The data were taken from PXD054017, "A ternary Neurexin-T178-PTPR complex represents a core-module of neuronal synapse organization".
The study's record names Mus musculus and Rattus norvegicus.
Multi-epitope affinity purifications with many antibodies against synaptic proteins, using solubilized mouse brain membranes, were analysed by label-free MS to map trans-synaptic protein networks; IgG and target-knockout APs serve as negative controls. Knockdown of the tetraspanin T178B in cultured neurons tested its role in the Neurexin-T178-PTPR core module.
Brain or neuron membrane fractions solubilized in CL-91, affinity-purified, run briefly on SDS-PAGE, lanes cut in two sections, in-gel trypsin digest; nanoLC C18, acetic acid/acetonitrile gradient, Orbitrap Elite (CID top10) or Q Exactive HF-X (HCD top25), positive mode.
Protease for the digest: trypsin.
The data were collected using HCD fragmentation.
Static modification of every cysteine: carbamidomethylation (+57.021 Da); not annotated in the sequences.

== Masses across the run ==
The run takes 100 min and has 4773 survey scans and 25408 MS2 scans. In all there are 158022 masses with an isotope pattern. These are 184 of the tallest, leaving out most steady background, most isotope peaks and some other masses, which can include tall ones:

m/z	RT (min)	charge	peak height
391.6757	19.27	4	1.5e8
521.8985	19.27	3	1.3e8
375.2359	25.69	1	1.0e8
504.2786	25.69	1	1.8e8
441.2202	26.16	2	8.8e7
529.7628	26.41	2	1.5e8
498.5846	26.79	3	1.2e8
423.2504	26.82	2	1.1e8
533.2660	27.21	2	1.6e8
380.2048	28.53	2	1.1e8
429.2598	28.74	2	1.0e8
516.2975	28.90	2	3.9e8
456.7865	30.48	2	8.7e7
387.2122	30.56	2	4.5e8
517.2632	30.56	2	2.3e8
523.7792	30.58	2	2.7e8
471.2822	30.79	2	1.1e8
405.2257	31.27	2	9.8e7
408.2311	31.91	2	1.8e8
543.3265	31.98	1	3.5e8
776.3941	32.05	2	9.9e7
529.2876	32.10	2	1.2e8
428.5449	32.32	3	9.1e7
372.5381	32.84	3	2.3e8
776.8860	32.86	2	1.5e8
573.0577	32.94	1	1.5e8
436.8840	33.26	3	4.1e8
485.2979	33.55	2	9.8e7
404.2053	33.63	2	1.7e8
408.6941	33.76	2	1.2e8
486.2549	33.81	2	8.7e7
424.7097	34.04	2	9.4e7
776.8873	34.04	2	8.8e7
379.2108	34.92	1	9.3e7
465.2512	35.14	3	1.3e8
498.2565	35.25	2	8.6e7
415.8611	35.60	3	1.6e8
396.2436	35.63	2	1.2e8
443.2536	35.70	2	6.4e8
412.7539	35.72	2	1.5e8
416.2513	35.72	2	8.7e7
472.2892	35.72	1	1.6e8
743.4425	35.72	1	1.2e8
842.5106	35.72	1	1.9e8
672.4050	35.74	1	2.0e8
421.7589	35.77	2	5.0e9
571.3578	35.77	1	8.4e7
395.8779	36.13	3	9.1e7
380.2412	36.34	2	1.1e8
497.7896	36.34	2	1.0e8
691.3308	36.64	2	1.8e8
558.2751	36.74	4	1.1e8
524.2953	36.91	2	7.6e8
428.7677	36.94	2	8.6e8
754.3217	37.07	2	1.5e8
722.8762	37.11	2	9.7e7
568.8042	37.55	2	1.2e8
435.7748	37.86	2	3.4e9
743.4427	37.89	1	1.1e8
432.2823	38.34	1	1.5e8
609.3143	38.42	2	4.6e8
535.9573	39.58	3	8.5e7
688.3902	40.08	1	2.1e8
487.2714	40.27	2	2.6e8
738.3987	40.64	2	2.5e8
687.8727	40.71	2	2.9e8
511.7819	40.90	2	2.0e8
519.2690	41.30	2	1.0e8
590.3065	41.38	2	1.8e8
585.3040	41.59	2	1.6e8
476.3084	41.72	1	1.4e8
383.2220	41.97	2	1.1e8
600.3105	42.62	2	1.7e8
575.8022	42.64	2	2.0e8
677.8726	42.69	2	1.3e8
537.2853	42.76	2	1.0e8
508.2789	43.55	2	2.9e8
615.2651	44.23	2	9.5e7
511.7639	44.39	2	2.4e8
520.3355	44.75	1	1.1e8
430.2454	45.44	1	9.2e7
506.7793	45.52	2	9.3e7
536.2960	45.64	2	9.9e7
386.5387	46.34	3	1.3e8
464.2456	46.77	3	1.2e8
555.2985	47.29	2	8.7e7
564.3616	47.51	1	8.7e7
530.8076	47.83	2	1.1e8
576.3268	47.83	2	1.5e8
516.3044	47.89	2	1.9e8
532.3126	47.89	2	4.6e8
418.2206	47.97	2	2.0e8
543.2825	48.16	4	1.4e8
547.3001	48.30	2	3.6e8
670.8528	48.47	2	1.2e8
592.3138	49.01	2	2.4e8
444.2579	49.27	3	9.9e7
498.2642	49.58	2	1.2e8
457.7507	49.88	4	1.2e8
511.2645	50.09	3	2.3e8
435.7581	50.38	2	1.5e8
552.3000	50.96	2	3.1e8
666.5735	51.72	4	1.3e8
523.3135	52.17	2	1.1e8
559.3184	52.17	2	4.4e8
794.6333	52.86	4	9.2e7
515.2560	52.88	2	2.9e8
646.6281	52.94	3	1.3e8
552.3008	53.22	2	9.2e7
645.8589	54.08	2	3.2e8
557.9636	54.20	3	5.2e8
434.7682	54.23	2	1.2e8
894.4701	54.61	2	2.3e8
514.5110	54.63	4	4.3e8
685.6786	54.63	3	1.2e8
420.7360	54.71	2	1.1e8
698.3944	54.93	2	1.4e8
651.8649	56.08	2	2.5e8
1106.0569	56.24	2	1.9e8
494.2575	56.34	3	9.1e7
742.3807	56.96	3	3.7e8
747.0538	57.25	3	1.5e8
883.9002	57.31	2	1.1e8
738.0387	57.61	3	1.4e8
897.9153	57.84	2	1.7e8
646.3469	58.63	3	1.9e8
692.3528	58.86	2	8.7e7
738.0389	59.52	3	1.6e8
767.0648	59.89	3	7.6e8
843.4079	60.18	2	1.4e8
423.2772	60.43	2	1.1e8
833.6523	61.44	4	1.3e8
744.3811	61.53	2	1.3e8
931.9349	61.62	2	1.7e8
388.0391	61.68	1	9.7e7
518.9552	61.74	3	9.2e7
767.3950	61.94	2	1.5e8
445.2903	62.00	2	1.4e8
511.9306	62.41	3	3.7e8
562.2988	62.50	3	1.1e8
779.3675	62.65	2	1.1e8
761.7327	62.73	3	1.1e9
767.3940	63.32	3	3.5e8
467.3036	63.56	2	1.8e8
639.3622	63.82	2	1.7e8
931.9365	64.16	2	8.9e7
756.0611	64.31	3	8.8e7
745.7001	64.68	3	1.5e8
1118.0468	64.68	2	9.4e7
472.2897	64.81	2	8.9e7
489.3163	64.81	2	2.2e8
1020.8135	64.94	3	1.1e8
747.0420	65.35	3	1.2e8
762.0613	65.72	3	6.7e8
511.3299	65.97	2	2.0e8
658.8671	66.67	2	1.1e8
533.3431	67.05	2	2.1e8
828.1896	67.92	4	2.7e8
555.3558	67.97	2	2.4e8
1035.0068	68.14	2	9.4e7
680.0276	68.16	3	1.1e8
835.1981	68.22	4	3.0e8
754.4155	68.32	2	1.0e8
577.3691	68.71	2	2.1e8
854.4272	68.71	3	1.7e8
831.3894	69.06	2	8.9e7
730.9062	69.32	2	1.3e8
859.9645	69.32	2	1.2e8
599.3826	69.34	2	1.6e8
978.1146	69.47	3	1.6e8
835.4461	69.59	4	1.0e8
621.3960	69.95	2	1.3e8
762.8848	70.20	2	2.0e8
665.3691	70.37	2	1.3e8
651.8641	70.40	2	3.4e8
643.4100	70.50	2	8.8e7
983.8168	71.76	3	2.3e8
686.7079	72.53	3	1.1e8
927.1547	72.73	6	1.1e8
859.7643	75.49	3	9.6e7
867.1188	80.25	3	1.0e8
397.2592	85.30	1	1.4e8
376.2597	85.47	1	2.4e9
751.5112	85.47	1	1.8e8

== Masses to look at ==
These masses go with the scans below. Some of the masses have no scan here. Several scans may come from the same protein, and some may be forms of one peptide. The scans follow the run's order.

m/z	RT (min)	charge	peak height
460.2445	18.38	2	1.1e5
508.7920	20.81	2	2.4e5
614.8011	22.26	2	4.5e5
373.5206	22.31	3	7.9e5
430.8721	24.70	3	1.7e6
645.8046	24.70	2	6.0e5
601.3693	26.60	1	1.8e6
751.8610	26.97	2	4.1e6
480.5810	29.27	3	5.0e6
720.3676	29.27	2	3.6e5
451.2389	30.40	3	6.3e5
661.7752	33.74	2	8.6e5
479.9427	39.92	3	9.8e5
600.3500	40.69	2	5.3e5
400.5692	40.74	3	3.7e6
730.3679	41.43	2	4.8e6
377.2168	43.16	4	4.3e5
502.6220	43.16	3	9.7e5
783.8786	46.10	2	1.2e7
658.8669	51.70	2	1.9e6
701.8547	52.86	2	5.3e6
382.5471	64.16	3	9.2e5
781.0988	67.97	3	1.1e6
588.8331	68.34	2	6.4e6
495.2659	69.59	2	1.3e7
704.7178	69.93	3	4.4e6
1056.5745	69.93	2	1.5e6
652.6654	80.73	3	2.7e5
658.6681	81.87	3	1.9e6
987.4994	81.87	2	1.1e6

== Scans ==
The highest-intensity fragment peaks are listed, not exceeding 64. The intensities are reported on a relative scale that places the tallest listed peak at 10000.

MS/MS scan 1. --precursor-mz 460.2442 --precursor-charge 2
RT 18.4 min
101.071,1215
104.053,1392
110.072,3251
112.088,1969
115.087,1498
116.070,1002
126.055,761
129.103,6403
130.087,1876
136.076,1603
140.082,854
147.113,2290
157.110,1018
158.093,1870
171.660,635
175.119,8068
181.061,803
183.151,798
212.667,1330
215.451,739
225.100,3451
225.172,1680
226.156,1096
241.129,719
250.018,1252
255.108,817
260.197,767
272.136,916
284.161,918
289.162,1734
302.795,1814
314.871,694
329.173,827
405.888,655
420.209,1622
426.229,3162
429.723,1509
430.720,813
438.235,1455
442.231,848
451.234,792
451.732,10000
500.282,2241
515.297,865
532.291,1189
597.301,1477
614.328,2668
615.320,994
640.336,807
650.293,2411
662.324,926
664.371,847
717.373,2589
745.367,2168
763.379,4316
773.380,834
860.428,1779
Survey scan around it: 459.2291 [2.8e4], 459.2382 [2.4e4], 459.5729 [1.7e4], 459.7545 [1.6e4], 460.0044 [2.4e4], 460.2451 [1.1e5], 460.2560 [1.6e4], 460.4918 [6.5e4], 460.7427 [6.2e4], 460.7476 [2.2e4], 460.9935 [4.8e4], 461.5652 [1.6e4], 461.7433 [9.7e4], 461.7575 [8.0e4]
Assignments: 175.119 y1 | 650.293 y5 | 763.379 y6 | 500.282 b4 | 614.328 b5 | 745.367 b6 | 157.110 y1-H2O | 158.093 y1-NH3 | 597.301 b5-NH3 | 717.373 a6 | 451.234 precursor-H2O^2 | 451.732 precursor-NH3^2 | 104.053 imm M | 112.088 imm R-NH3
Potential peptides:
1. RLTENMR	confident
Protein: GRAM domain-containing protein 4 (Gramd4, Q8CB44, Mus musculus)

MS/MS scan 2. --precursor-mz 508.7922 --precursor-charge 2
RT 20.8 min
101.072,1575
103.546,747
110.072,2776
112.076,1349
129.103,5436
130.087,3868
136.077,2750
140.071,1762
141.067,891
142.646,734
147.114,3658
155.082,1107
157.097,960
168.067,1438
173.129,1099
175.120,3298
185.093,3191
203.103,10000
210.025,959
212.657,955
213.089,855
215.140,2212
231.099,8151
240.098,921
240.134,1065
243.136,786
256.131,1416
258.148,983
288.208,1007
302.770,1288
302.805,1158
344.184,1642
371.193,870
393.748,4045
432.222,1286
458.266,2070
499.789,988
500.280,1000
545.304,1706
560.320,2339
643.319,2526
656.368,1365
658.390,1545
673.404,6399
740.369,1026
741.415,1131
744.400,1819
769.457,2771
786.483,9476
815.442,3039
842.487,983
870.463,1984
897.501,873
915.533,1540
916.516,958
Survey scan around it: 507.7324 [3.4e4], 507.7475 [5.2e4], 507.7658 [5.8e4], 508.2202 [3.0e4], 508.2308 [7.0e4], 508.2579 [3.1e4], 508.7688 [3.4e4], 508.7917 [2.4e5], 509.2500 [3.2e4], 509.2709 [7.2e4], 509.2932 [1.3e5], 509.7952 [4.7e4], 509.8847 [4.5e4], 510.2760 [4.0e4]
Assignments: 147.114 y1 | 560.320 y4 | 673.404 y5 | 786.483 y6 | 393.748 y6^2 | 915.533 y7 | 458.266 y7^2 | 231.099 b2 | 344.184 b3 | 129.103 y1-H2O | 130.087 y1-NH3 | 258.148 y2-H2O | 769.457 y6-NH3 | 213.089 b2-H2O | 203.103 a2 | 499.789 precursor-H2O^2 | 500.280 precursor-NH3^2 | 215.140 int EL-CO | 243.136 int EL | 101.072 imm Q
Potential peptides:
1. TELIRQEK	confident
Protein: Spectrin beta chain, non-erythrocytic 2 (Sptbn2, Q9QWN8, Rattus norvegicus)

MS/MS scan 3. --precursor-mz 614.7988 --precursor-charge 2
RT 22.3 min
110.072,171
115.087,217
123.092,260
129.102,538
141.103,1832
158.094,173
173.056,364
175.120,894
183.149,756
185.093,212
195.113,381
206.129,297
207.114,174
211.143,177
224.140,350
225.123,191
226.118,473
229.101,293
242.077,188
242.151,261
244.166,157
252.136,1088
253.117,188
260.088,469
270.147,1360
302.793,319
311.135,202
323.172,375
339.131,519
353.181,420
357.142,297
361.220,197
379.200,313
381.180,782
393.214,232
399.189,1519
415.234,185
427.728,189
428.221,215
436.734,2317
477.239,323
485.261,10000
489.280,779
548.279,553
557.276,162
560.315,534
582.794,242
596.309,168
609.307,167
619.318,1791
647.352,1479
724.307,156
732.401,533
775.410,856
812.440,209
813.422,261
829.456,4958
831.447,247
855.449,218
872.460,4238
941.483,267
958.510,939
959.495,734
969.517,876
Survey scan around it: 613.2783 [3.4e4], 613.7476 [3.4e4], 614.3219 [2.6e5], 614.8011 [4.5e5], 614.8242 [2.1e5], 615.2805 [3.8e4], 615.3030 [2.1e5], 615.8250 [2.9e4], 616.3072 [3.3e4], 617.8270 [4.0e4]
Assignments: 175.120 y1 | 361.220 y3 | 489.280 y5 | 560.315 y6 | 647.352 y7 | 775.410 y8 | 872.460 y9 | 436.734 y9^2 | 969.517 y10 | 485.261 y10^2 | 173.056 b2 | 260.088 b3 | 357.142 b4 | 158.094 y1-NH3 | 415.234 y4-NH3 | 379.200 y8-H2O^2 | 427.728 y9-H2O^2 | 428.221 y9-NH3^2 | 548.279 y12-H2O^2 | 242.077 b3-H2O | 339.131 b4-H2O | 185.093 int SP | 195.113 int PP | 226.118 int PQ | 323.172 int PPQ
Potential peptides:
1. [Formyl]-SGSPPQSAGASVR	leaning
2. S[Formyl]GSPPQSAGASVR	doubtful
Same sequence; the site is what is uncertain.
Protein: Neogenin (Neo1, P97798, Mus musculus)

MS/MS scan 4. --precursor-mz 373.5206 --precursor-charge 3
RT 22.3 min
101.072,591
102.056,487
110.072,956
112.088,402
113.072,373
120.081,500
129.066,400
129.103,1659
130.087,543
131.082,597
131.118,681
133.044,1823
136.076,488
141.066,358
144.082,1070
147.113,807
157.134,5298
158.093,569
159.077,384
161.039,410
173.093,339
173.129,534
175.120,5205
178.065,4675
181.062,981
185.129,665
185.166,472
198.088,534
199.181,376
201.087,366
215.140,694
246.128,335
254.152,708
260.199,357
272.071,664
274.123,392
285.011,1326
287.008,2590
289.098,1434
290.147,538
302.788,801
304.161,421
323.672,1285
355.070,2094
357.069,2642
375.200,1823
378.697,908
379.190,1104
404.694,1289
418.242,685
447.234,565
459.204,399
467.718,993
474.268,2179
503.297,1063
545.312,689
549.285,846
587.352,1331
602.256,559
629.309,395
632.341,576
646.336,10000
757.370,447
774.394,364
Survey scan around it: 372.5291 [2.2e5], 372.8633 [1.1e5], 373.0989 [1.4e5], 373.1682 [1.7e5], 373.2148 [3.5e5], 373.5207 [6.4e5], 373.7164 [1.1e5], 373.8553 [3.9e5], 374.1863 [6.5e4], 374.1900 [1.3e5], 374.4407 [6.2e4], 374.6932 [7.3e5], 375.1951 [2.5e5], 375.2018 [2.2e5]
Assignments: 175.120 y1 | 290.147 y2 | 418.242 y3 | 549.285 y4 | 646.336 y5 | 323.672 y5^2 | 774.394 y6 | 467.718 y7^2 | 185.129 b2 | 158.093 y1-NH3 | 629.309 y5-NH3 | 757.370 y6-NH3 | 378.697 y6-H2O^2 | 379.190 y6-NH3^2 | 459.204 y7-NH3^2 | 157.134 a2 | 101.072 imm Q | 112.088 imm R-NH3 | 133.044 imm C(cam)
Potential peptides:
1. ALCQPMKDR	confident
Protein: Spectrin beta chain, non-erythrocytic 2 (Sptbn2, Q9QWN8, Rattus norvegicus)

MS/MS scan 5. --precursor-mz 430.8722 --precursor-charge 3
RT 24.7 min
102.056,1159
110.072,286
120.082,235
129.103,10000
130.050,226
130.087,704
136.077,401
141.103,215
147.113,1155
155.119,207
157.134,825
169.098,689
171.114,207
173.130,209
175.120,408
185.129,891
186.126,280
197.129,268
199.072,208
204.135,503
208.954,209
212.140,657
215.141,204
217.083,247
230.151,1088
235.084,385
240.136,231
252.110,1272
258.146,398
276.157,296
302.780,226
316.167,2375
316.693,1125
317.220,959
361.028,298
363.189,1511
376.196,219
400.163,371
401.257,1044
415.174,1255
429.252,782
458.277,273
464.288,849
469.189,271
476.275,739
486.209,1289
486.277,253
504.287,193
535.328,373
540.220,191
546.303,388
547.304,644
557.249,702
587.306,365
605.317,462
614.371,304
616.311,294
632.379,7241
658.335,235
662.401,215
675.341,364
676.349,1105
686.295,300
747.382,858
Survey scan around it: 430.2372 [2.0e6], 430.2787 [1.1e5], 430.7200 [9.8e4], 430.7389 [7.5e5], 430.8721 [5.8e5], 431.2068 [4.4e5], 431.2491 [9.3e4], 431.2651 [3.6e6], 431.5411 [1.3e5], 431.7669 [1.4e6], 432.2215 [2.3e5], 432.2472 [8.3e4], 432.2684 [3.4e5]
Assignments: 147.113 y1 | 276.157 y2 | 363.189 y3 | 476.275 y4 | 605.317 y5 | 252.110 b2 | 415.174 b3 | 486.209 b4 | 557.249 b5 | 686.295 b6 | 129.103 y1-H2O | 130.087 y1-NH3 | 258.146 y2-H2O | 587.306 y5-H2O | 235.084 b2-NH3 | 469.189 b4-NH3 | 540.220 b5-NH3 | 102.056 imm E | 110.072 imm H | 136.077 imm Y
Potential peptides:
1. NHYAAEEISEK	confident
Protein: Spectrin beta chain, non-erythrocytic 2 (Sptbn2, Q9QWN8, Rattus norvegicus)
Looks chimeric with: TKPAFIGK (2+), giving 204.135 y2 | 230.151 b2 | 317.220 y3 | 464.288 y4 | 535.328 y5 | 632.379 y6

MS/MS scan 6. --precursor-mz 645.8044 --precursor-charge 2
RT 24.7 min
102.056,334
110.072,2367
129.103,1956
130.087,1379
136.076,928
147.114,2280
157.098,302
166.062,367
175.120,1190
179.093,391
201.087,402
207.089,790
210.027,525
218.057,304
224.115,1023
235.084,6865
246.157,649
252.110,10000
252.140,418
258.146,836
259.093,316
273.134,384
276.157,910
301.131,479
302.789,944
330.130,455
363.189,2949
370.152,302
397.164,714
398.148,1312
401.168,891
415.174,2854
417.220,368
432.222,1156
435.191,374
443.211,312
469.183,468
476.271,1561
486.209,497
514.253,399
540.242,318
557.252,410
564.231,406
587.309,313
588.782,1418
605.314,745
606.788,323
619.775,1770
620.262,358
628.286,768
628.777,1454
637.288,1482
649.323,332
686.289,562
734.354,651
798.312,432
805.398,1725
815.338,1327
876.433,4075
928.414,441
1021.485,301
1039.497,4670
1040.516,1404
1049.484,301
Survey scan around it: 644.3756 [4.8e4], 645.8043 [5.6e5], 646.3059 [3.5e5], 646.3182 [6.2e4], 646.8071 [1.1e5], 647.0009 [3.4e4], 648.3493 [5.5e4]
Same neutral mass as scan 5, in a different charge state and at about the same time. Shared peaks include scan 5's b4, b5, b6, y1, y2, y3, y4 and y5.
Assignments: 147.114 y1 | 276.157 y2 | 363.189 y3 | 476.271 y4 | 605.314 y5 | 734.354 y6 | 805.398 y7 | 876.433 y8 | 1039.497 y9 | 588.782 y10^2 | 252.110 b2 | 415.174 b3 | 486.209 b4 | 557.252 b5 | 686.289 b6 | 815.338 b7 | 928.414 b8 | 129.103 y1-H2O | 130.087 y1-NH3 | 258.146 y2-H2O | 587.309 y5-H2O | 1021.485 y9-H2O | 235.084 b2-NH3 | 397.164 b3-H2O | 398.148 b3-NH3 | 469.183 b4-NH3 | 798.312 b7-NH3 | 564.231 b10-NH3^2 | 224.115 a2 | 637.288 precursor-NH3^2 | 201.087 int AE | 259.093 int EE | 273.134 int HY-CO | 301.131 int HY | 330.130 int AEE | 401.168 int AAEE | 435.191 int YAAE | 102.056 imm E | 110.072 imm H | 136.076 imm Y
Potential peptides:
1. NHYAAEEISEK	confident
Protein: Spectrin beta chain, non-erythrocytic 2 (Sptbn2, Q9QWN8, Rattus norvegicus)

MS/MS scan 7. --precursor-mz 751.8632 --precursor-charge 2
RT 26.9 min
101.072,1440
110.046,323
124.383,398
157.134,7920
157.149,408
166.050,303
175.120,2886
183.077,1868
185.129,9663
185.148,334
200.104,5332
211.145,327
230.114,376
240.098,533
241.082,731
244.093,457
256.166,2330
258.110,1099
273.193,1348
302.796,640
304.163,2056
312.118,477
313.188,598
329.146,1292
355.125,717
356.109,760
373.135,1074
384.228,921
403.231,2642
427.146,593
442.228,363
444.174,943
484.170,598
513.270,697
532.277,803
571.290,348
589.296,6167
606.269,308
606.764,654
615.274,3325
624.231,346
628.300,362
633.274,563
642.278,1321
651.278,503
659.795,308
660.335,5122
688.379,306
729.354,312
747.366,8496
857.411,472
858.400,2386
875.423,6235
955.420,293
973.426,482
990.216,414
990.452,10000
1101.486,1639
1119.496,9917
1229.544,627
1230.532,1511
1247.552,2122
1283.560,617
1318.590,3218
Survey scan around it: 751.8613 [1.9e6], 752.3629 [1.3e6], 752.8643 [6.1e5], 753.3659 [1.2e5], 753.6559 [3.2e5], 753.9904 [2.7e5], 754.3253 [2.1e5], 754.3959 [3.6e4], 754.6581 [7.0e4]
Assignments: 175.120 y1 | 304.163 y2 | 403.231 y3 | 532.277 y4 | 589.296 y5 | 660.335 y6 | 747.366 y7 | 875.423 y8 | 990.452 y9 | 1119.496 y10 | 1247.552 y11 | 1318.590 y12 | 659.795 y12^2 | 185.129 b2 | 256.166 b3 | 384.228 b4 | 513.270 b5 | 628.300 b6 | 571.290 y5-H2O | 729.354 y7-H2O | 857.411 y8-H2O | 858.400 y8-NH3 | 973.426 y9-NH3 | 1101.486 y10-H2O | 1229.544 y11-H2O | 1230.532 y11-NH3 | 615.274 y11-H2O^2 | 157.134 a2 | 200.104 int AQ | 230.114 int QE-CO | 240.098 int QE-H2O | 244.093 int DQ | 258.110 int QE | 313.188 int LAQ | 329.146 int AQE | 355.125 int QED-H2O | 373.135 int QED | 442.228 int LAQE | 444.174 int AQED | 101.072 imm Q
Potential peptides:
1. ALAQEDQSAGEVER	confident
Protein: Spectrin beta chain, non-erythrocytic 2 (Sptbn2, Q9QWN8, Rattus norvegicus)

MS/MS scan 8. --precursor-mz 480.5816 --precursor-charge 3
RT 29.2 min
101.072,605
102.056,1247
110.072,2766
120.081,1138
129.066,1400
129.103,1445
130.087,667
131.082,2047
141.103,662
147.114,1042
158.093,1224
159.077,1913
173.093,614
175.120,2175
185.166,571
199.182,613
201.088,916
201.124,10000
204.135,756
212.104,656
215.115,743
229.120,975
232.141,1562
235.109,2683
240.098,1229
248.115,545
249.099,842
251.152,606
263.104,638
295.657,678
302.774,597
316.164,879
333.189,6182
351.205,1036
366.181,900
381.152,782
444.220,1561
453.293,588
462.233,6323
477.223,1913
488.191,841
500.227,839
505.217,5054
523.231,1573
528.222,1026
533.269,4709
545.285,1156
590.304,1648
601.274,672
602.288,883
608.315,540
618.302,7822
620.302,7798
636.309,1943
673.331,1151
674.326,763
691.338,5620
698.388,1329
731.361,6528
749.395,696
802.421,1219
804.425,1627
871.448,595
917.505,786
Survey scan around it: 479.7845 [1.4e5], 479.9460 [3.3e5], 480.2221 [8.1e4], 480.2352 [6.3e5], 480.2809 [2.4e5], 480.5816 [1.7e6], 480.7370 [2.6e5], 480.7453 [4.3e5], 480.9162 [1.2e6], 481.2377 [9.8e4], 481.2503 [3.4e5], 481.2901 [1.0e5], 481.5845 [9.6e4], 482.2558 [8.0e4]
Assignments: 175.120 y1 | 232.141 y2 | 333.189 y3 | 462.233 y4 | 533.269 y5 | 620.302 y6 | 691.338 y7 | 804.425 y8 | 917.505 y9 | 523.231 b4 | 636.309 b5 | 749.395 b6 | 158.093 y1-NH3 | 215.115 y2-NH3 | 316.164 y3-NH3 | 444.220 y4-H2O | 602.288 y6-H2O | 673.331 y7-H2O | 240.098 b2-H2O | 505.217 b4-H2O | 618.302 b5-H2O | 802.421 b7-H2O | 102.056 a1 | 608.315 a5 | 131.082 int AS-CO | 159.077 int AS | 173.093 int AE-CO | 201.088 int AE | 251.152 int HL | 101.072 imm Q | 110.072 imm H
Potential peptides:
1. EQQHLLASAETGR	confident
Protein: Spectrin beta chain, non-erythrocytic 2 (Sptbn2, Q9QWN8, Rattus norvegicus)

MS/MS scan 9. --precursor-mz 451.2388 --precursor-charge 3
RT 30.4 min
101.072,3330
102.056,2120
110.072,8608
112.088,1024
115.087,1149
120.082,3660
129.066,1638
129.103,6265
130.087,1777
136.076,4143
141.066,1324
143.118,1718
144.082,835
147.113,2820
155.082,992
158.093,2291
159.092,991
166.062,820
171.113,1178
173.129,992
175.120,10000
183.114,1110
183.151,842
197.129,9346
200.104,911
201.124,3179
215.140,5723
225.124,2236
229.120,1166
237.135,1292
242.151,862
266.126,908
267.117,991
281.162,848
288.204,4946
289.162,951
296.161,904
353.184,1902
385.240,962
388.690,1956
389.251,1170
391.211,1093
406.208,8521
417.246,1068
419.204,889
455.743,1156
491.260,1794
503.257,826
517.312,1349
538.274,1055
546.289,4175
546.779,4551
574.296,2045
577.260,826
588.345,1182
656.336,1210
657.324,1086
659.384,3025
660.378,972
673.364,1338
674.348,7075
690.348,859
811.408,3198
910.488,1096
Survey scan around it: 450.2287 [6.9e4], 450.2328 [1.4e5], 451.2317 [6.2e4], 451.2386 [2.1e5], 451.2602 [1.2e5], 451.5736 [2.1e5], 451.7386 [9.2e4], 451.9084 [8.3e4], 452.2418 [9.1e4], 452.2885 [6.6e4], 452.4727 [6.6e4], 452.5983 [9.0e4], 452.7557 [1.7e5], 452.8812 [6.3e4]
Assignments: 175.120 y1 | 288.204 y2 | 417.246 y3 | 546.289 y4 | 674.348 y5 | 811.408 y6 | 406.208 y6^2 | 455.743 y7^2 | 491.260 y8^2 | 158.093 y1-NH3 | 656.336 y5-H2O | 657.324 y5-NH3 | 546.779 y9-NH3^2 | 225.124 b2-H2O | 353.184 b3-H2O | 102.056 a1 | 215.140 a2 | 143.118 int AV-CO | 171.113 int AV | 200.104 int QA | 237.135 int VH | 242.151 int LQ | 266.126 int HQ | 101.072 imm Q | 110.072 imm H | 112.088 imm R-NH3
Potential peptides:
1. ELQAVHQEELR	confident
Protein: Myosin phosphatase Rho-interacting protein (Mprip, Q5SWZ5, Mus musculus)

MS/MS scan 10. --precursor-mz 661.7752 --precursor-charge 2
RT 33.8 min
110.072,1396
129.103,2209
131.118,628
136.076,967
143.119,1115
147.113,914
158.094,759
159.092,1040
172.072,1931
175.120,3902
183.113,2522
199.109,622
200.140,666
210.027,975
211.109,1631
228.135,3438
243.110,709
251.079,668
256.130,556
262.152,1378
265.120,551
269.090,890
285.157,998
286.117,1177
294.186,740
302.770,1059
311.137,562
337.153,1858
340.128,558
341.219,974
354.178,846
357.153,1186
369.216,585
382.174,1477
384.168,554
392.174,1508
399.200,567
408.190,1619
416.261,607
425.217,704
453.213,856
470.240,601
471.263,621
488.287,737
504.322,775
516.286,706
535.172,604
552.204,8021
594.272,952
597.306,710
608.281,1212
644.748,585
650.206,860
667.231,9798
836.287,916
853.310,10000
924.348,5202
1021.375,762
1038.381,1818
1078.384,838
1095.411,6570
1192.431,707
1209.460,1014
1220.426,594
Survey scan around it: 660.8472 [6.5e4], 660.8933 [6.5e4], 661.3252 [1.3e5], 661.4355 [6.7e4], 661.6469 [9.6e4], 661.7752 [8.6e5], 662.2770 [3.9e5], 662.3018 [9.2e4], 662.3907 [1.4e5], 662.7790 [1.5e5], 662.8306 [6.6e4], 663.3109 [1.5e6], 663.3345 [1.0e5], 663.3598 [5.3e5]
Assignments: 175.120 y1 | 392.174 y3 | 552.204 y4 | 667.231 y5 | 853.310 y6 | 924.348 y7 | 1095.411 y9 | 1209.460 y10 | 228.135 b2 | 285.157 b3 | 399.200 b4 | 470.240 b5 | 158.094 y1-NH3 | 535.172 y4-NH3 | 650.206 y5-NH3 | 836.287 y6-NH3 | 1078.384 y9-NH3 | 1192.431 y10-NH3 | 211.109 b2-NH3 | 382.174 b4-NH3 | 453.213 b5-NH3 | 200.140 a2 | 172.072 int NG | 243.110 int GNA | 286.117 int NGN | 357.153 int NGNA | 159.092 imm W
Potential peptides:
1. LNGNAWDCGCR	confident
Protein: Reticulon-4 receptor-like 1 (Rtn4rl1, Q80WD0, Rattus norvegicus)

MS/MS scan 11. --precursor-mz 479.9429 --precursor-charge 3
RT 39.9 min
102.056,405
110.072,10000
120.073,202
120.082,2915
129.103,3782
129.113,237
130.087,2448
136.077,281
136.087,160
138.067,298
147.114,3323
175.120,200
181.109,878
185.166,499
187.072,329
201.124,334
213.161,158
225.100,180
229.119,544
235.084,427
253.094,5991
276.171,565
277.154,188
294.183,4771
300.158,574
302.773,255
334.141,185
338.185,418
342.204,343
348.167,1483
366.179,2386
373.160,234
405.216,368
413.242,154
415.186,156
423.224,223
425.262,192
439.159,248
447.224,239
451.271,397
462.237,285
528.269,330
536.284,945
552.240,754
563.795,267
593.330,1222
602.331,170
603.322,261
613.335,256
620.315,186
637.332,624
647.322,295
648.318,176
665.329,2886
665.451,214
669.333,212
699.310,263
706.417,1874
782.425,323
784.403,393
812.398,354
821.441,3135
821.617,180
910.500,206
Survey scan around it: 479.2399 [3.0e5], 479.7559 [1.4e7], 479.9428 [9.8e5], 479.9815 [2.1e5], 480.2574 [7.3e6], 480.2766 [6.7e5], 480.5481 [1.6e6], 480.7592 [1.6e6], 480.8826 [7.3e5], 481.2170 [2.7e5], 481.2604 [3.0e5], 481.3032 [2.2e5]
Assignments: 175.120 y1 | 425.262 y3 | 669.333 y5 | 782.425 y6 | 910.500 y7 | 563.795 y9^2 | 613.335 y10^2 | 213.161 b2 | 185.166 a2 | 102.056 imm E | 110.072 imm H | 129.113 imm R
Potential peptides:
1. VLVSEKLEDLHR	leaning
Protein: Spectrin beta chain, non-erythrocytic 2 (Sptbn2, Q9QWN8, Rattus norvegicus), if the peptide is right
Looks chimeric with: HDIIGEFK (2+), giving 147.114 y1 | 253.094 b2 | 294.183 y2 | 366.179 b3 | 423.224 y3 | 536.284 b5 | 593.330 y5 | 665.329 b6 | 706.417 y6 | 812.398 b7 | 821.441 y7

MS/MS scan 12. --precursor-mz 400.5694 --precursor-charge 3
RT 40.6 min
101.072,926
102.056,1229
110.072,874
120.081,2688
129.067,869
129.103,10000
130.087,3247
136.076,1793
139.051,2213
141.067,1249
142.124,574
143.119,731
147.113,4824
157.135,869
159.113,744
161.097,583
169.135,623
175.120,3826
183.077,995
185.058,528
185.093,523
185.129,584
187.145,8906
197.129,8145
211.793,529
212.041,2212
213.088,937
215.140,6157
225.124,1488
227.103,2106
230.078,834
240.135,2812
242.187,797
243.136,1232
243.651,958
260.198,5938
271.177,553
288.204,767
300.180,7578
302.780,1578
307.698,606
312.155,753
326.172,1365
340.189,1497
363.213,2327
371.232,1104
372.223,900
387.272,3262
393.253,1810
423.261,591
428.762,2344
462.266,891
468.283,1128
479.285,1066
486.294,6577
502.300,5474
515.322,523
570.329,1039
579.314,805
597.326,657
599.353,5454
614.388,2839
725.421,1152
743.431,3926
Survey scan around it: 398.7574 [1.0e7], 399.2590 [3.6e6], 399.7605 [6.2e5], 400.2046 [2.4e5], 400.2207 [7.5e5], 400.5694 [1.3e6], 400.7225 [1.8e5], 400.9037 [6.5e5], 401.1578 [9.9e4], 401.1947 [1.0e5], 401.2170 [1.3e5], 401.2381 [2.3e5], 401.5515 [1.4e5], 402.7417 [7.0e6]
Assignments: 147.113 y1 | 260.198 y2 | 486.294 y4 | 243.651 y4^2 | 614.388 y5 | 307.698 y5^2 | 743.431 y6 | 372.223 y6^2 | 428.762 y7^2 | 479.285 y8^2 | 243.136 b2 | 129.103 y1-H2O | 130.087 y1-NH3 | 242.187 y2-H2O | 371.232 y3-H2O | 468.283 y4-H2O | 725.421 y6-H2O | 363.213 y6-H2O^2 | 225.124 b2-H2O | 326.172 b3-H2O | 102.056 a1 | 215.140 a2 | 340.189 int PEL
Potential peptides:
1. ELTLEKPELK	confident
Protein: Spectrin beta chain, non-erythrocytic 2 (Sptbn2, Q9QWN8, Rattus norvegicus)

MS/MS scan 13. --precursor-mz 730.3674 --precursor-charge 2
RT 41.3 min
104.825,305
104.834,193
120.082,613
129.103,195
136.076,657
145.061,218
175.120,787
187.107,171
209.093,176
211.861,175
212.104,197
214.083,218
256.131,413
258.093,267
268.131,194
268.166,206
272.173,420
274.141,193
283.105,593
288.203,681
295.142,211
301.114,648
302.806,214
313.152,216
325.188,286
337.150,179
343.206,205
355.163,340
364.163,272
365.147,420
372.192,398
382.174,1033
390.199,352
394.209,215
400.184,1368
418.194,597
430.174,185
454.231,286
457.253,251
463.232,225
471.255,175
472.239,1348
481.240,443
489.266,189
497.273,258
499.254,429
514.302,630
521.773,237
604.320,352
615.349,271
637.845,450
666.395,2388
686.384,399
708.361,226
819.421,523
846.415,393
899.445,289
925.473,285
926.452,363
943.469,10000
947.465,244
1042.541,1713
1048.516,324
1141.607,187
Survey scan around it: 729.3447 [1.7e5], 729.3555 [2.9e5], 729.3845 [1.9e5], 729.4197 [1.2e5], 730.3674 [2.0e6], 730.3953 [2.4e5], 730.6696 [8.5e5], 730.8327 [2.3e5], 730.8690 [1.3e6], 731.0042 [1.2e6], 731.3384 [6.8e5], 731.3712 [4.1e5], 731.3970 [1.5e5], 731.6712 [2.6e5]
Assignments: 175.120 y1 | 288.203 y2 | 514.302 y4 | 615.349 y5 | 686.384 y6 | 846.415 y7 | 943.469 y8 | 472.239 y8^2 | 1042.541 y9 | 521.773 y9^2 | 1141.607 y10 | 145.061 b2 | 418.194 b5 | 497.273 y4-NH3 | 926.452 y8-NH3 | 463.232 y8-H2O^2 | 214.083 b3-H2O | 301.114 b4-H2O | 400.184 b5-H2O | 499.254 b6-H2O | 390.199 a5 | 187.107 int SV | 256.131 int SSV-H2O | 258.093 int PC | 274.141 int SSV | 430.174 int PCAT
Potential peptides:
1. GSSSVVPCATPELR	confident
Protein: Reticulon-4 receptor-like 1 (Rtn4rl1, Q80WD0, Rattus norvegicus)

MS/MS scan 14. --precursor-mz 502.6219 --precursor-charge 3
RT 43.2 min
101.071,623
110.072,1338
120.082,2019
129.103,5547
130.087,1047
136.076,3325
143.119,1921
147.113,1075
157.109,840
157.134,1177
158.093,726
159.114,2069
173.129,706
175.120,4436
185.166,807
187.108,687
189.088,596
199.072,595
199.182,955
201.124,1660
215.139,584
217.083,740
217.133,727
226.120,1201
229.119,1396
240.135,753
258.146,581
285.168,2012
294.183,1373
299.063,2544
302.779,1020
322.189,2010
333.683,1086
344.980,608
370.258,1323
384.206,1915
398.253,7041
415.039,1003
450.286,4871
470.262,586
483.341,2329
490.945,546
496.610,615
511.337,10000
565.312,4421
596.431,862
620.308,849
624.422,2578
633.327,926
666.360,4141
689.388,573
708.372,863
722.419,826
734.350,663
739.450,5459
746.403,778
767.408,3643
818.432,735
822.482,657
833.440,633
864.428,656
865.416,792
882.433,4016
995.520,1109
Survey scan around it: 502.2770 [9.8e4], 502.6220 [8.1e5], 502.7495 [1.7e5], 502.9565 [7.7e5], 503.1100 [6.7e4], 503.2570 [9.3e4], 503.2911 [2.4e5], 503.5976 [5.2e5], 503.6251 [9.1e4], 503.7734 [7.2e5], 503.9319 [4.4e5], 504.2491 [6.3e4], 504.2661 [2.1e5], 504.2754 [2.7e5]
Assignments: 175.120 y1 | 322.189 y2 | 450.286 y3 | 565.312 y4 | 666.360 y5 | 333.683 y5^2 | 767.408 y6 | 384.206 y6^2 | 882.433 y7 | 995.520 y8 | 285.168 b2 | 398.253 b3 | 511.337 b4 | 624.422 b5 | 739.450 b6 | 157.109 y1-H2O | 158.093 y1-NH3 | 217.133 y3-NH3^2 | 864.428 y7-H2O | 865.416 y7-NH3 | 722.419 b6-NH3 | 822.482 b7-H2O | 370.258 a3 | 483.341 a4 | 596.431 a5 | 189.088 int DT-CO | 199.072 int DT-H2O | 201.124 int LD-CO | 217.083 int DT | 229.119 int LD | 101.071 imm Q | 120.082 imm F
Potential peptides:
1. RQLLLDTTDKFR	confident
Protein: Spectrin beta chain, non-erythrocytic 2 (Sptbn2, Q9QWN8, Rattus norvegicus)

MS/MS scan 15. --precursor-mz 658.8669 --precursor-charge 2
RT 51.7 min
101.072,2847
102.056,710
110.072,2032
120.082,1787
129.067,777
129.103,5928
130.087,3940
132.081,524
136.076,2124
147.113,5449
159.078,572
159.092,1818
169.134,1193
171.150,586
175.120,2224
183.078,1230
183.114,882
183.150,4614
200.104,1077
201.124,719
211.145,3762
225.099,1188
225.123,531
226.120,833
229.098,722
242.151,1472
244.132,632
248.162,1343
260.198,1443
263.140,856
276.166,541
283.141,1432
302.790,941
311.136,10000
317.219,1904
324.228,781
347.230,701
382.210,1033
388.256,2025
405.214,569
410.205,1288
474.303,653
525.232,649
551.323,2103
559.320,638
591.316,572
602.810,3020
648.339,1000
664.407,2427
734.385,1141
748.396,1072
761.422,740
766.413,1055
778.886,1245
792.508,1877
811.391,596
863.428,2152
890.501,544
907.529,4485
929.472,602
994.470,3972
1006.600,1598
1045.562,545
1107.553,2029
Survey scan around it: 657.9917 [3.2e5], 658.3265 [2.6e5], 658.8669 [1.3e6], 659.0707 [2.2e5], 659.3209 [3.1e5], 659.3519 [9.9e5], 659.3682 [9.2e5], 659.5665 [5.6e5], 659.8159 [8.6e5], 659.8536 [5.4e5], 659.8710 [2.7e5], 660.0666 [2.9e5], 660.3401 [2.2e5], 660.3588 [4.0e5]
Assignments: 147.113 y1 | 260.198 y2 | 317.219 y3 | 388.256 y4 | 551.323 y5 | 664.407 y6 | 792.508 y7 | 907.529 y8 | 1006.600 y9 | 183.078 b2 | 311.136 b3 | 410.205 b4 | 525.232 b5 | 766.413 b7 | 929.472 b8 | 129.103 y1-H2O | 130.087 y1-NH3 | 890.501 y8-NH3 | 559.320 y10-NH3^2 | 748.396 b7-H2O | 283.141 a3 | 382.210 a4 | 129.067 int AG | 200.104 int AQ | 242.151 int AGL | 244.132 int DK | 405.214 int LYAG | 101.072 imm Q | 136.076 imm Y
Potential peptides:
1. [Gln->pyro-Glu]-QAQVDKLYAGLK	confident
Protein: Spectrin beta chain, non-erythrocytic 2 (Sptbn2, Q9QWN8, Rattus norvegicus)
Looks chimeric with: LPLMECVQVTK (2+), giving 211.145 b2 | 248.162 y2 | 324.228 b3 | 347.230 y3 | 734.385 y6 | 863.428 y7 | 994.470 y8 | 1107.553 y9

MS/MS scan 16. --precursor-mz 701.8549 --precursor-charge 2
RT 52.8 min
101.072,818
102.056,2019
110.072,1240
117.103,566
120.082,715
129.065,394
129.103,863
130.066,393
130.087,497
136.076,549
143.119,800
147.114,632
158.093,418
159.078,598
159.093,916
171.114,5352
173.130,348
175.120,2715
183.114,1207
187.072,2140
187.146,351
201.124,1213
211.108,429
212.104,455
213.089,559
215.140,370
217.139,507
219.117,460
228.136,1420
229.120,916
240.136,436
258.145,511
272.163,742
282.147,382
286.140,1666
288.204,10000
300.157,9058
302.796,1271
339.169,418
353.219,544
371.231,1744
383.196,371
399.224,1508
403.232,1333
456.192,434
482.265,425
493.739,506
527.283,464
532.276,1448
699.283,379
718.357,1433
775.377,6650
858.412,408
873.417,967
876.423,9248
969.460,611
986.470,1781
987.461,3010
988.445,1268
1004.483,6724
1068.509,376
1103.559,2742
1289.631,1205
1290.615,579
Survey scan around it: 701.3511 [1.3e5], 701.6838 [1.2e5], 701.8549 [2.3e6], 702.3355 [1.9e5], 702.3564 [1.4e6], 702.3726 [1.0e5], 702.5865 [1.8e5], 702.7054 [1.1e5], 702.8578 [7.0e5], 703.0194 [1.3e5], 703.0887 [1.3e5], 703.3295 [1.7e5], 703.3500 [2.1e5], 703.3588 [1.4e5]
Assignments: 175.120 y1 | 288.204 y2 | 403.232 y3 | 532.276 y4 | 718.357 y5 | 775.377 y6 | 876.423 y7 | 1004.483 y8 | 1103.559 y9 | 1289.631 y11 | 171.114 b2 | 300.157 b3 | 399.224 b4 | 527.283 b5 | 158.093 y1-NH3 | 858.412 y7-H2O | 986.470 y8-H2O | 987.461 y8-NH3 | 493.739 y8-H2O^2 | 282.147 b3-H2O | 143.119 a2 | 272.163 a3 | 371.231 a4 | 159.078 int TG | 187.072 int GE | 201.124 int EV-CO | 211.108 int EV-H2O | 228.136 int VQ | 229.120 int EV | 286.140 int GEV | 101.072 imm Q | 102.056 imm E | 159.093 imm W
Potential peptides:
1. LGEVQTGWEDLR	confident
Protein: Spectrin beta chain, non-erythrocytic 2 (Sptbn2, Q9QWN8, Rattus norvegicus)

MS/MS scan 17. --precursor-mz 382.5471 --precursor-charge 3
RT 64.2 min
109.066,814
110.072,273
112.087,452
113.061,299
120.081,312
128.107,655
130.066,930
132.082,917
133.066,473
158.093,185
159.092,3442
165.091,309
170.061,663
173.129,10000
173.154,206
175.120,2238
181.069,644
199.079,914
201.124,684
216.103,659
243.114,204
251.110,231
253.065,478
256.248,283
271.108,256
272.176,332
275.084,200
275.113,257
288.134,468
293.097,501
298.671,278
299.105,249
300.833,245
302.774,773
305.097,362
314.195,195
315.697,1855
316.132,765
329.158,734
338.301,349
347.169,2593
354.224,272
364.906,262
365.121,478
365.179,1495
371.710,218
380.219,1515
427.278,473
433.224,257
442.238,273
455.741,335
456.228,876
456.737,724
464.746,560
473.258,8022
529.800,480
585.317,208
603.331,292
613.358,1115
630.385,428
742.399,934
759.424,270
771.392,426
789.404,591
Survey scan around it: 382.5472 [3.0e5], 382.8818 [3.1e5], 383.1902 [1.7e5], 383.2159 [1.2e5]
Assignments: 175.120 y1 | 630.385 y4 | 315.697 y4^2 | 759.424 y5 | 380.219 y5^2 | 473.258 y6^2 | 529.800 y7^2 | 201.124 b2 | 158.093 y1-NH3 | 314.195 y2-NH3 | 427.278 y3-NH3 | 613.358 y4-NH3 | 742.399 y5-NH3 | 371.710 y5-NH3^2 | 464.746 y6-NH3^2 | 173.129 a2 | 288.134 int WE-CO | 316.132 int WE | 585.317 int EWLR | 112.087 imm R-NH3 | 159.092 imm W
Potential peptides:
1. SLWEWLRR	confident
Protein: Reticulon-4 receptor-like 1 (Rtn4rl1, Q80WD0, Rattus norvegicus)

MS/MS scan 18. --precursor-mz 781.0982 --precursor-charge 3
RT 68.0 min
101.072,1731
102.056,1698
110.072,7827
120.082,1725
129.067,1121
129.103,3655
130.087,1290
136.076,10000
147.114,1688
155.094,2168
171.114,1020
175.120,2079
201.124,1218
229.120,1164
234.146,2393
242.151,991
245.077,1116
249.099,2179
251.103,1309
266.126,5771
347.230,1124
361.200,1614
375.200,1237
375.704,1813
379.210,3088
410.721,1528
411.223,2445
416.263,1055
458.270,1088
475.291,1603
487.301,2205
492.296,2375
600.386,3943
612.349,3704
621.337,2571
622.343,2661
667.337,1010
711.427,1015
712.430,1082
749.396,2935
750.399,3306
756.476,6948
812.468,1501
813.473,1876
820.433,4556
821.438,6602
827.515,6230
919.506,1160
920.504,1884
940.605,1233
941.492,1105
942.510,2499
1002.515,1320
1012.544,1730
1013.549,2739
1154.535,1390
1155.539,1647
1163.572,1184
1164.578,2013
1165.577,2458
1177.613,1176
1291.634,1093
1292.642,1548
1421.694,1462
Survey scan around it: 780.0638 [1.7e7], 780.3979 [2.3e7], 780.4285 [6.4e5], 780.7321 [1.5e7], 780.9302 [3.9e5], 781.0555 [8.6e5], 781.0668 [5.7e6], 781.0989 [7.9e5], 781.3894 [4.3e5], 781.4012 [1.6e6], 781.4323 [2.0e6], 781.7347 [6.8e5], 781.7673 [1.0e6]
Assignments: 175.120 y1 | 416.263 y3 | 487.301 y4 | 600.386 y5 | 756.476 y7 | 827.515 y8 | 940.605 y9 | 1002.515 b9 | 941.492 y18-H2O^2 | 101.072 imm Q | 102.056 imm E
Potential peptides:
1. TKVIESTQDLGNDLAGVLALQR	fairly confident
Protein: Spectrin beta chain, non-erythrocytic 2 (Sptbn2, Q9QWN8, Rattus norvegicus)
Looks chimeric with: HQILEQAVEDYAETVHQLSK (3+), giving 147.114 y1 | 234.146 y2 | 266.126 b2 | 347.230 y3 | 379.210 b3 | 475.291 y4 | 492.296 b4 | 612.349 y5 | 621.337 b5 | 749.396 b6 | 812.468 y7 | 820.433 b7 | 919.506 b8 | 1012.544 y9 | 1163.572 b10

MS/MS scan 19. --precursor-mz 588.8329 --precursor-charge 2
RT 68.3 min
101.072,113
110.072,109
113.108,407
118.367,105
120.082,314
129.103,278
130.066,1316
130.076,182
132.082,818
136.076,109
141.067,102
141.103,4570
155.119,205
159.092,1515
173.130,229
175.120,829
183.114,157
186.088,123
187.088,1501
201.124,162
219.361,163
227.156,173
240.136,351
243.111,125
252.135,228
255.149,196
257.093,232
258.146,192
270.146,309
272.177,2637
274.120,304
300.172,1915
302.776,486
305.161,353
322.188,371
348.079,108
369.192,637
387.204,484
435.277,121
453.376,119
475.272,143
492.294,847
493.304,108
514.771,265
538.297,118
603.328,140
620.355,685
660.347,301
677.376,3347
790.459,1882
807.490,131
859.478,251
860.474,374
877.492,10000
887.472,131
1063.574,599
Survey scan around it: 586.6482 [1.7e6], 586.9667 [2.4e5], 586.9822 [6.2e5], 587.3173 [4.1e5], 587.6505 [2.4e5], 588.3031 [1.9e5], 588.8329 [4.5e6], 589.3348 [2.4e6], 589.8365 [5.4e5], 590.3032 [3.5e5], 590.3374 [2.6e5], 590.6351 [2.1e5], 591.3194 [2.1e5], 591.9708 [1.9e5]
Assignments: 175.120 y1 | 322.188 y2 | 435.277 y3 | 492.294 y4 | 620.355 y5 | 677.376 y6 | 790.459 y7 | 877.492 y8 | 1063.574 y9 | 300.172 b2 | 387.204 b3 | 305.161 y2-NH3 | 475.272 y4-NH3 | 603.328 y5-NH3 | 660.347 y6-NH3 | 859.478 y8-H2O | 860.474 y8-NH3 | 369.192 b3-H2O | 272.177 a2 | 173.130 int SL-CO | 183.114 int SL-H2O | 186.088 int GQ | 201.124 int SL | 240.136 int SLG-H2O | 243.111 int GQG | 258.146 int SLG | 274.120 int WS | 101.072 imm Q | 120.082 imm F | 159.092 imm W
Potential peptides:
1. LWSLGQGIFR	confident
Protein: Reticulon-4 receptor-like 1 (Rtn4rl1, Q80WD0, Rattus norvegicus)

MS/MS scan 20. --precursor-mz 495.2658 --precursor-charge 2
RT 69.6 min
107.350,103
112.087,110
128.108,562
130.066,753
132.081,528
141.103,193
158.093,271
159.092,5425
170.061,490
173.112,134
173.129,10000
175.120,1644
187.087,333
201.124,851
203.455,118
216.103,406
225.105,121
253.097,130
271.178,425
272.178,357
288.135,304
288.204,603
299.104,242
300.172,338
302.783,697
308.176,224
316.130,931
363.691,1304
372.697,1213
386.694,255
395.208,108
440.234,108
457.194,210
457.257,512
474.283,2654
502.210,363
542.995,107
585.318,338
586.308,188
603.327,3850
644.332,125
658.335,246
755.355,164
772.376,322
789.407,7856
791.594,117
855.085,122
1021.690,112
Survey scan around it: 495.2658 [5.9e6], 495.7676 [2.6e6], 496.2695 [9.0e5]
Relative to scan 17, the neutral mass is about 156.10 Da lighter. Recurring here: scan 17's b2 and y1. Moved by the same mass, divided by the ion's charge: that scan's y4 to 474.283 (y3 here), y5 to 603.327 (y4 here), y6^2 to 395.208 (y5^2 here).
Assignments: 175.120 y1 | 288.204 y2 | 474.283 y3 | 603.327 y4 | 789.407 y5 | 395.208 y5^2 | 201.124 b2 | 158.093 y1-NH3 | 271.178 y2-NH3 | 457.257 y3-NH3 | 585.318 y4-H2O | 772.376 y5-NH3 | 386.694 y5-NH3^2 | 173.129 a2 | 272.178 int LW-CO | 288.135 int WE-CO | 300.172 int LW | 316.130 int WE | 502.210 int WEW | 112.087 imm R-NH3 | 159.092 imm W
Potential peptides:
1. SLWEWLR	confident
Protein: Reticulon-4 receptor-like 1 (Rtn4rl1, Q80WD0, Rattus norvegicus)

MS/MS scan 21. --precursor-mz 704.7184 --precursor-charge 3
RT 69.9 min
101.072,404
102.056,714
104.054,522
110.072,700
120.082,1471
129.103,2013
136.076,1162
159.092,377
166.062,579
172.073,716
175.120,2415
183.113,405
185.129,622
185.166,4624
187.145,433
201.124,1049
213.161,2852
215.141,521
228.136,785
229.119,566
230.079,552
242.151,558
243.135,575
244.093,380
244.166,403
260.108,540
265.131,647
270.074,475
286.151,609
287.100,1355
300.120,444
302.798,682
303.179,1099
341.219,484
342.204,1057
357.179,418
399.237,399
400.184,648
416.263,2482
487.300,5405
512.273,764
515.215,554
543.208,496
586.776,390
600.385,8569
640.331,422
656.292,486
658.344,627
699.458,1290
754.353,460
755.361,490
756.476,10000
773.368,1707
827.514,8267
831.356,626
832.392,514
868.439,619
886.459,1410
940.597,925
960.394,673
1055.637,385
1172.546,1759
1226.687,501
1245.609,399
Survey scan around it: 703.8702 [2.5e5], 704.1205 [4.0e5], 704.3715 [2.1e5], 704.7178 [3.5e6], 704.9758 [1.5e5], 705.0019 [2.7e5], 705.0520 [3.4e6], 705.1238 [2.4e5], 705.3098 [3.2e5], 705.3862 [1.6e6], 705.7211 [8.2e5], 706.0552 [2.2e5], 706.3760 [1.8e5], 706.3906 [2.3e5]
Compared with scan 18, this peptide measures about 229.14 Da lighter. Shared peaks include scan 18's y1, y3, y4, y5, y7, y8 and y9. Shifted by that mass: scan 18's b9 to 773.368 (b7 here).
Assignments: 175.120 y1 | 303.179 y2 | 416.263 y3 | 487.300 y4 | 600.385 y5 | 699.458 y6 | 756.476 y7 | 827.514 y8 | 940.597 y9 | 1226.687 y12 | 213.161 b2 | 342.204 b3 | 658.344 b6 | 773.368 b7 | 886.459 b8 | 1172.546 b11 | 286.151 y2-NH3 | 399.237 y3-NH3 | 512.273 b5-H2O | 640.331 b6-H2O | 755.361 b7-H2O | 868.439 b8-H2O | 185.166 a2 | 172.073 int GN | 185.129 int LA | 201.124 int DL-CO | 215.141 int IE-CO | 228.136 int AGV | 229.119 int DL | 230.079 int ND | 242.151 int LQ | 243.135 int IE | 244.093 int QD | 287.100 int GND | 341.219 int LAGV | 357.179 int QDL | 400.184 int DLGN | 101.072 imm Q | 102.056 imm E
Potential peptides:
1. VIESTQDLGNDLAGVLALQR	confident
Protein: Spectrin beta chain, non-erythrocytic 2 (Sptbn2, Q9QWN8, Rattus norvegicus)

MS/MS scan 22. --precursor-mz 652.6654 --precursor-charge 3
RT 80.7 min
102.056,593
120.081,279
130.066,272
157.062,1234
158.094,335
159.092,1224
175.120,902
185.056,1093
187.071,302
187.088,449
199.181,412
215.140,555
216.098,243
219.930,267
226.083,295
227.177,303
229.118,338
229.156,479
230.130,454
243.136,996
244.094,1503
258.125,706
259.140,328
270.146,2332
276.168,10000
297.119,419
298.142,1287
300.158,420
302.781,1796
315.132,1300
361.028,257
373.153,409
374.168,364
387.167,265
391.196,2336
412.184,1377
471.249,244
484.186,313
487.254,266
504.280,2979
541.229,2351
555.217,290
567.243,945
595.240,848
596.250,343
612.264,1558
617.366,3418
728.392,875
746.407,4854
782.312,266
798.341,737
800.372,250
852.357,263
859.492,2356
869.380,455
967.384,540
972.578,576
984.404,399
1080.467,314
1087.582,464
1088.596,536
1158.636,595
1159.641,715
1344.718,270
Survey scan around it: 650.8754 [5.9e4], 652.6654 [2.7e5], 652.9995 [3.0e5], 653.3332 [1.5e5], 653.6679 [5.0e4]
Assignments: 175.120 y1 | 276.168 y2 | 391.196 y3 | 504.280 y4 | 617.366 y5 | 746.407 y6 | 859.492 y7 | 972.578 y8 | 1158.636 y10 | 1344.718 y11 | 185.056 b2 | 298.142 b3 | 412.184 b4 | 541.229 b5 | 612.264 b6 | 798.341 b7 | 869.380 b8 | 984.404 b9 | 158.094 y1-NH3 | 259.140 y2-NH3 | 374.168 y3-NH3 | 487.254 y4-NH3 | 728.392 y6-H2O | 595.240 b6-NH3 | 852.357 b8-NH3 | 967.384 b9-NH3 | 1080.467 b10-NH3 | 157.062 a2 | 270.146 a3 | 187.071 int AD | 199.181 int LL-CO | 215.140 int LE-CO | 216.098 int NE-CO | 226.083 int NE-H2O | 227.177 int LL | 229.118 int DL | 230.130 int AW-CO | 243.136 int LE | 244.094 int NE | 258.125 int AW | 297.119 int NEA-H2O | 300.158 int ADL | 315.132 int NEA | 373.153 int WAD | 387.167 int EAW | 471.249 int DLLE | 102.056 imm E | 159.092 imm W | 1159.641 y10 M+1
Potential peptides:
1. D[Dehydrated]SLNEAWADLLELLDTR	tentative
2. DS[Dehydrated]LNEAWADLLELLDTR	doubtful
Same sequence; the site is what is uncertain.
Protein: Spectrin beta chain, non-erythrocytic 2 (Sptbn2, Q9QWN8, Rattus norvegicus)

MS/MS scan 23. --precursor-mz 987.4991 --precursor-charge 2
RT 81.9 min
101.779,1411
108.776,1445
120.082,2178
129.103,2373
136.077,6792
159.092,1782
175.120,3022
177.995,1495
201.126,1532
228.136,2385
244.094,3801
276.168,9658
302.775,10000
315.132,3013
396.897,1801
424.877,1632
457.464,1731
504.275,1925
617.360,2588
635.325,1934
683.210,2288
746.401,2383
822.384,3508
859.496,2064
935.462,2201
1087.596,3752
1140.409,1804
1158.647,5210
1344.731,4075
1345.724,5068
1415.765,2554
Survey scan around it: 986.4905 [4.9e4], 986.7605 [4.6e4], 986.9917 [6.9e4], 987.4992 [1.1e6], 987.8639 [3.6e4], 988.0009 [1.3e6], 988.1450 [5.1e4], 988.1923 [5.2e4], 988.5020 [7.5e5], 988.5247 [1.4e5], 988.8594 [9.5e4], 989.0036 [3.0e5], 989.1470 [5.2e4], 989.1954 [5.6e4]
Assignments: 175.120 y1 | 276.168 y2 | 504.275 y4 | 617.360 y5 | 746.401 y6 | 859.496 y7 | 1087.596 y9 | 1158.647 y10 | 1344.731 y11 | 1415.765 y12 | 201.126 int SL | 228.136 int LN | 244.094 int NE | 315.132 int NEA | 159.092 imm W | 1345.724 y11 M+1
Potential peptides:
1. DSLNEAWADLLELLDTR	confident
Protein: Spectrin beta chain, non-erythrocytic 2 (Sptbn2, Q9QWN8, Rattus norvegicus)

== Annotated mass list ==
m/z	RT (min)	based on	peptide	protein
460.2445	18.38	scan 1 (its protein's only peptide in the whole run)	RLTENMR	Gramd4 (rests on one peptide)
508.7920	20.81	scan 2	TELIRQEK	Sptbn2
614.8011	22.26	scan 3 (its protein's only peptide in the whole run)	[Formyl]-SGSPPQSAGASVR (site uncertain)	Neo1 (rests on one peptide)
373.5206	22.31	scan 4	ALCQPMKDR	Sptbn2
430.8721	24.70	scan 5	NHYAAEEISEK	Sptbn2
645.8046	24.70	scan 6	NHYAAEEISEK	Sptbn2
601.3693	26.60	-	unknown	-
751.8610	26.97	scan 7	ALAQEDQSAGEVER	Sptbn2
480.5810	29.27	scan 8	EQQHLLASAETGR	Sptbn2
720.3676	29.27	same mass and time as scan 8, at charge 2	EQQHLLASAETGR	Sptbn2
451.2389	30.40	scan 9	ELQAVHQEELR	Mprip
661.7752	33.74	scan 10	LNGNAWDCGCR	Rtn4rl1
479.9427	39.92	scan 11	VLVSEKLEDLHR (uncertain)	Sptbn2, if the peptide is right
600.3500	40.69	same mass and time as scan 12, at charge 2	ELTLEKPELK	Sptbn2
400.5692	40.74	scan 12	ELTLEKPELK	Sptbn2
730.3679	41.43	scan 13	GSSSVVPCATPELR	Rtn4rl1
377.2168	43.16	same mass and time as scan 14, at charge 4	RQLLLDTTDKFR	Sptbn2
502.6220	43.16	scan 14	RQLLLDTTDKFR	Sptbn2
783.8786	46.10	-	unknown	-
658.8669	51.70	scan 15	[Gln->pyro-Glu]-QAQVDKLYAGLK	Sptbn2
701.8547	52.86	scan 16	LGEVQTGWEDLR	Sptbn2
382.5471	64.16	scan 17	SLWEWLRR	Rtn4rl1
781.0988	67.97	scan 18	TKVIESTQDLGNDLAGVLALQR	Sptbn2
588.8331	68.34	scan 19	LWSLGQGIFR	Rtn4rl1
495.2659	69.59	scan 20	SLWEWLR	Rtn4rl1
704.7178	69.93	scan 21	VIESTQDLGNDLAGVLALQR	Sptbn2
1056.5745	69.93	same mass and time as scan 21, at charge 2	VIESTQDLGNDLAGVLALQR	Sptbn2
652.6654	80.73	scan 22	D[Dehydrated]SLNEAWADLLELLDTR (site uncertain)	Sptbn2
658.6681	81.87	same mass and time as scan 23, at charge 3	DSLNEAWADLLELLDTR	Sptbn2
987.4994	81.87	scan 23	DSLNEAWADLLELLDTR	Sptbn2

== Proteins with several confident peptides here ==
- Scans 2, 4, 5, 6, 7, 8, 12, 14, 15, 16, 18, 21, 22 and 23: 12 peptides of Spectrin beta chain, non-erythrocytic 2 (Sptbn2, Q9QWN8, Rattus norvegicus). These scans cover residues 415-422, 659-671, 978-999, 1040-1051, 1342-1351, 1448-1461, 1472-1480, 1669-1680, 1777-1793, 1900-1911 and 1977-1987 of its 2388 residues. Scan 11 may belong here too.
- Scans 10, 13, 17, 19 and 20: 5 peptides of Reticulon-4 receptor-like 1 (Rtn4rl1, Q80WD0, Rattus norvegicus). These scans cover residues 185-194, 252-262, 265-272 and 275-288 of its 445 residues.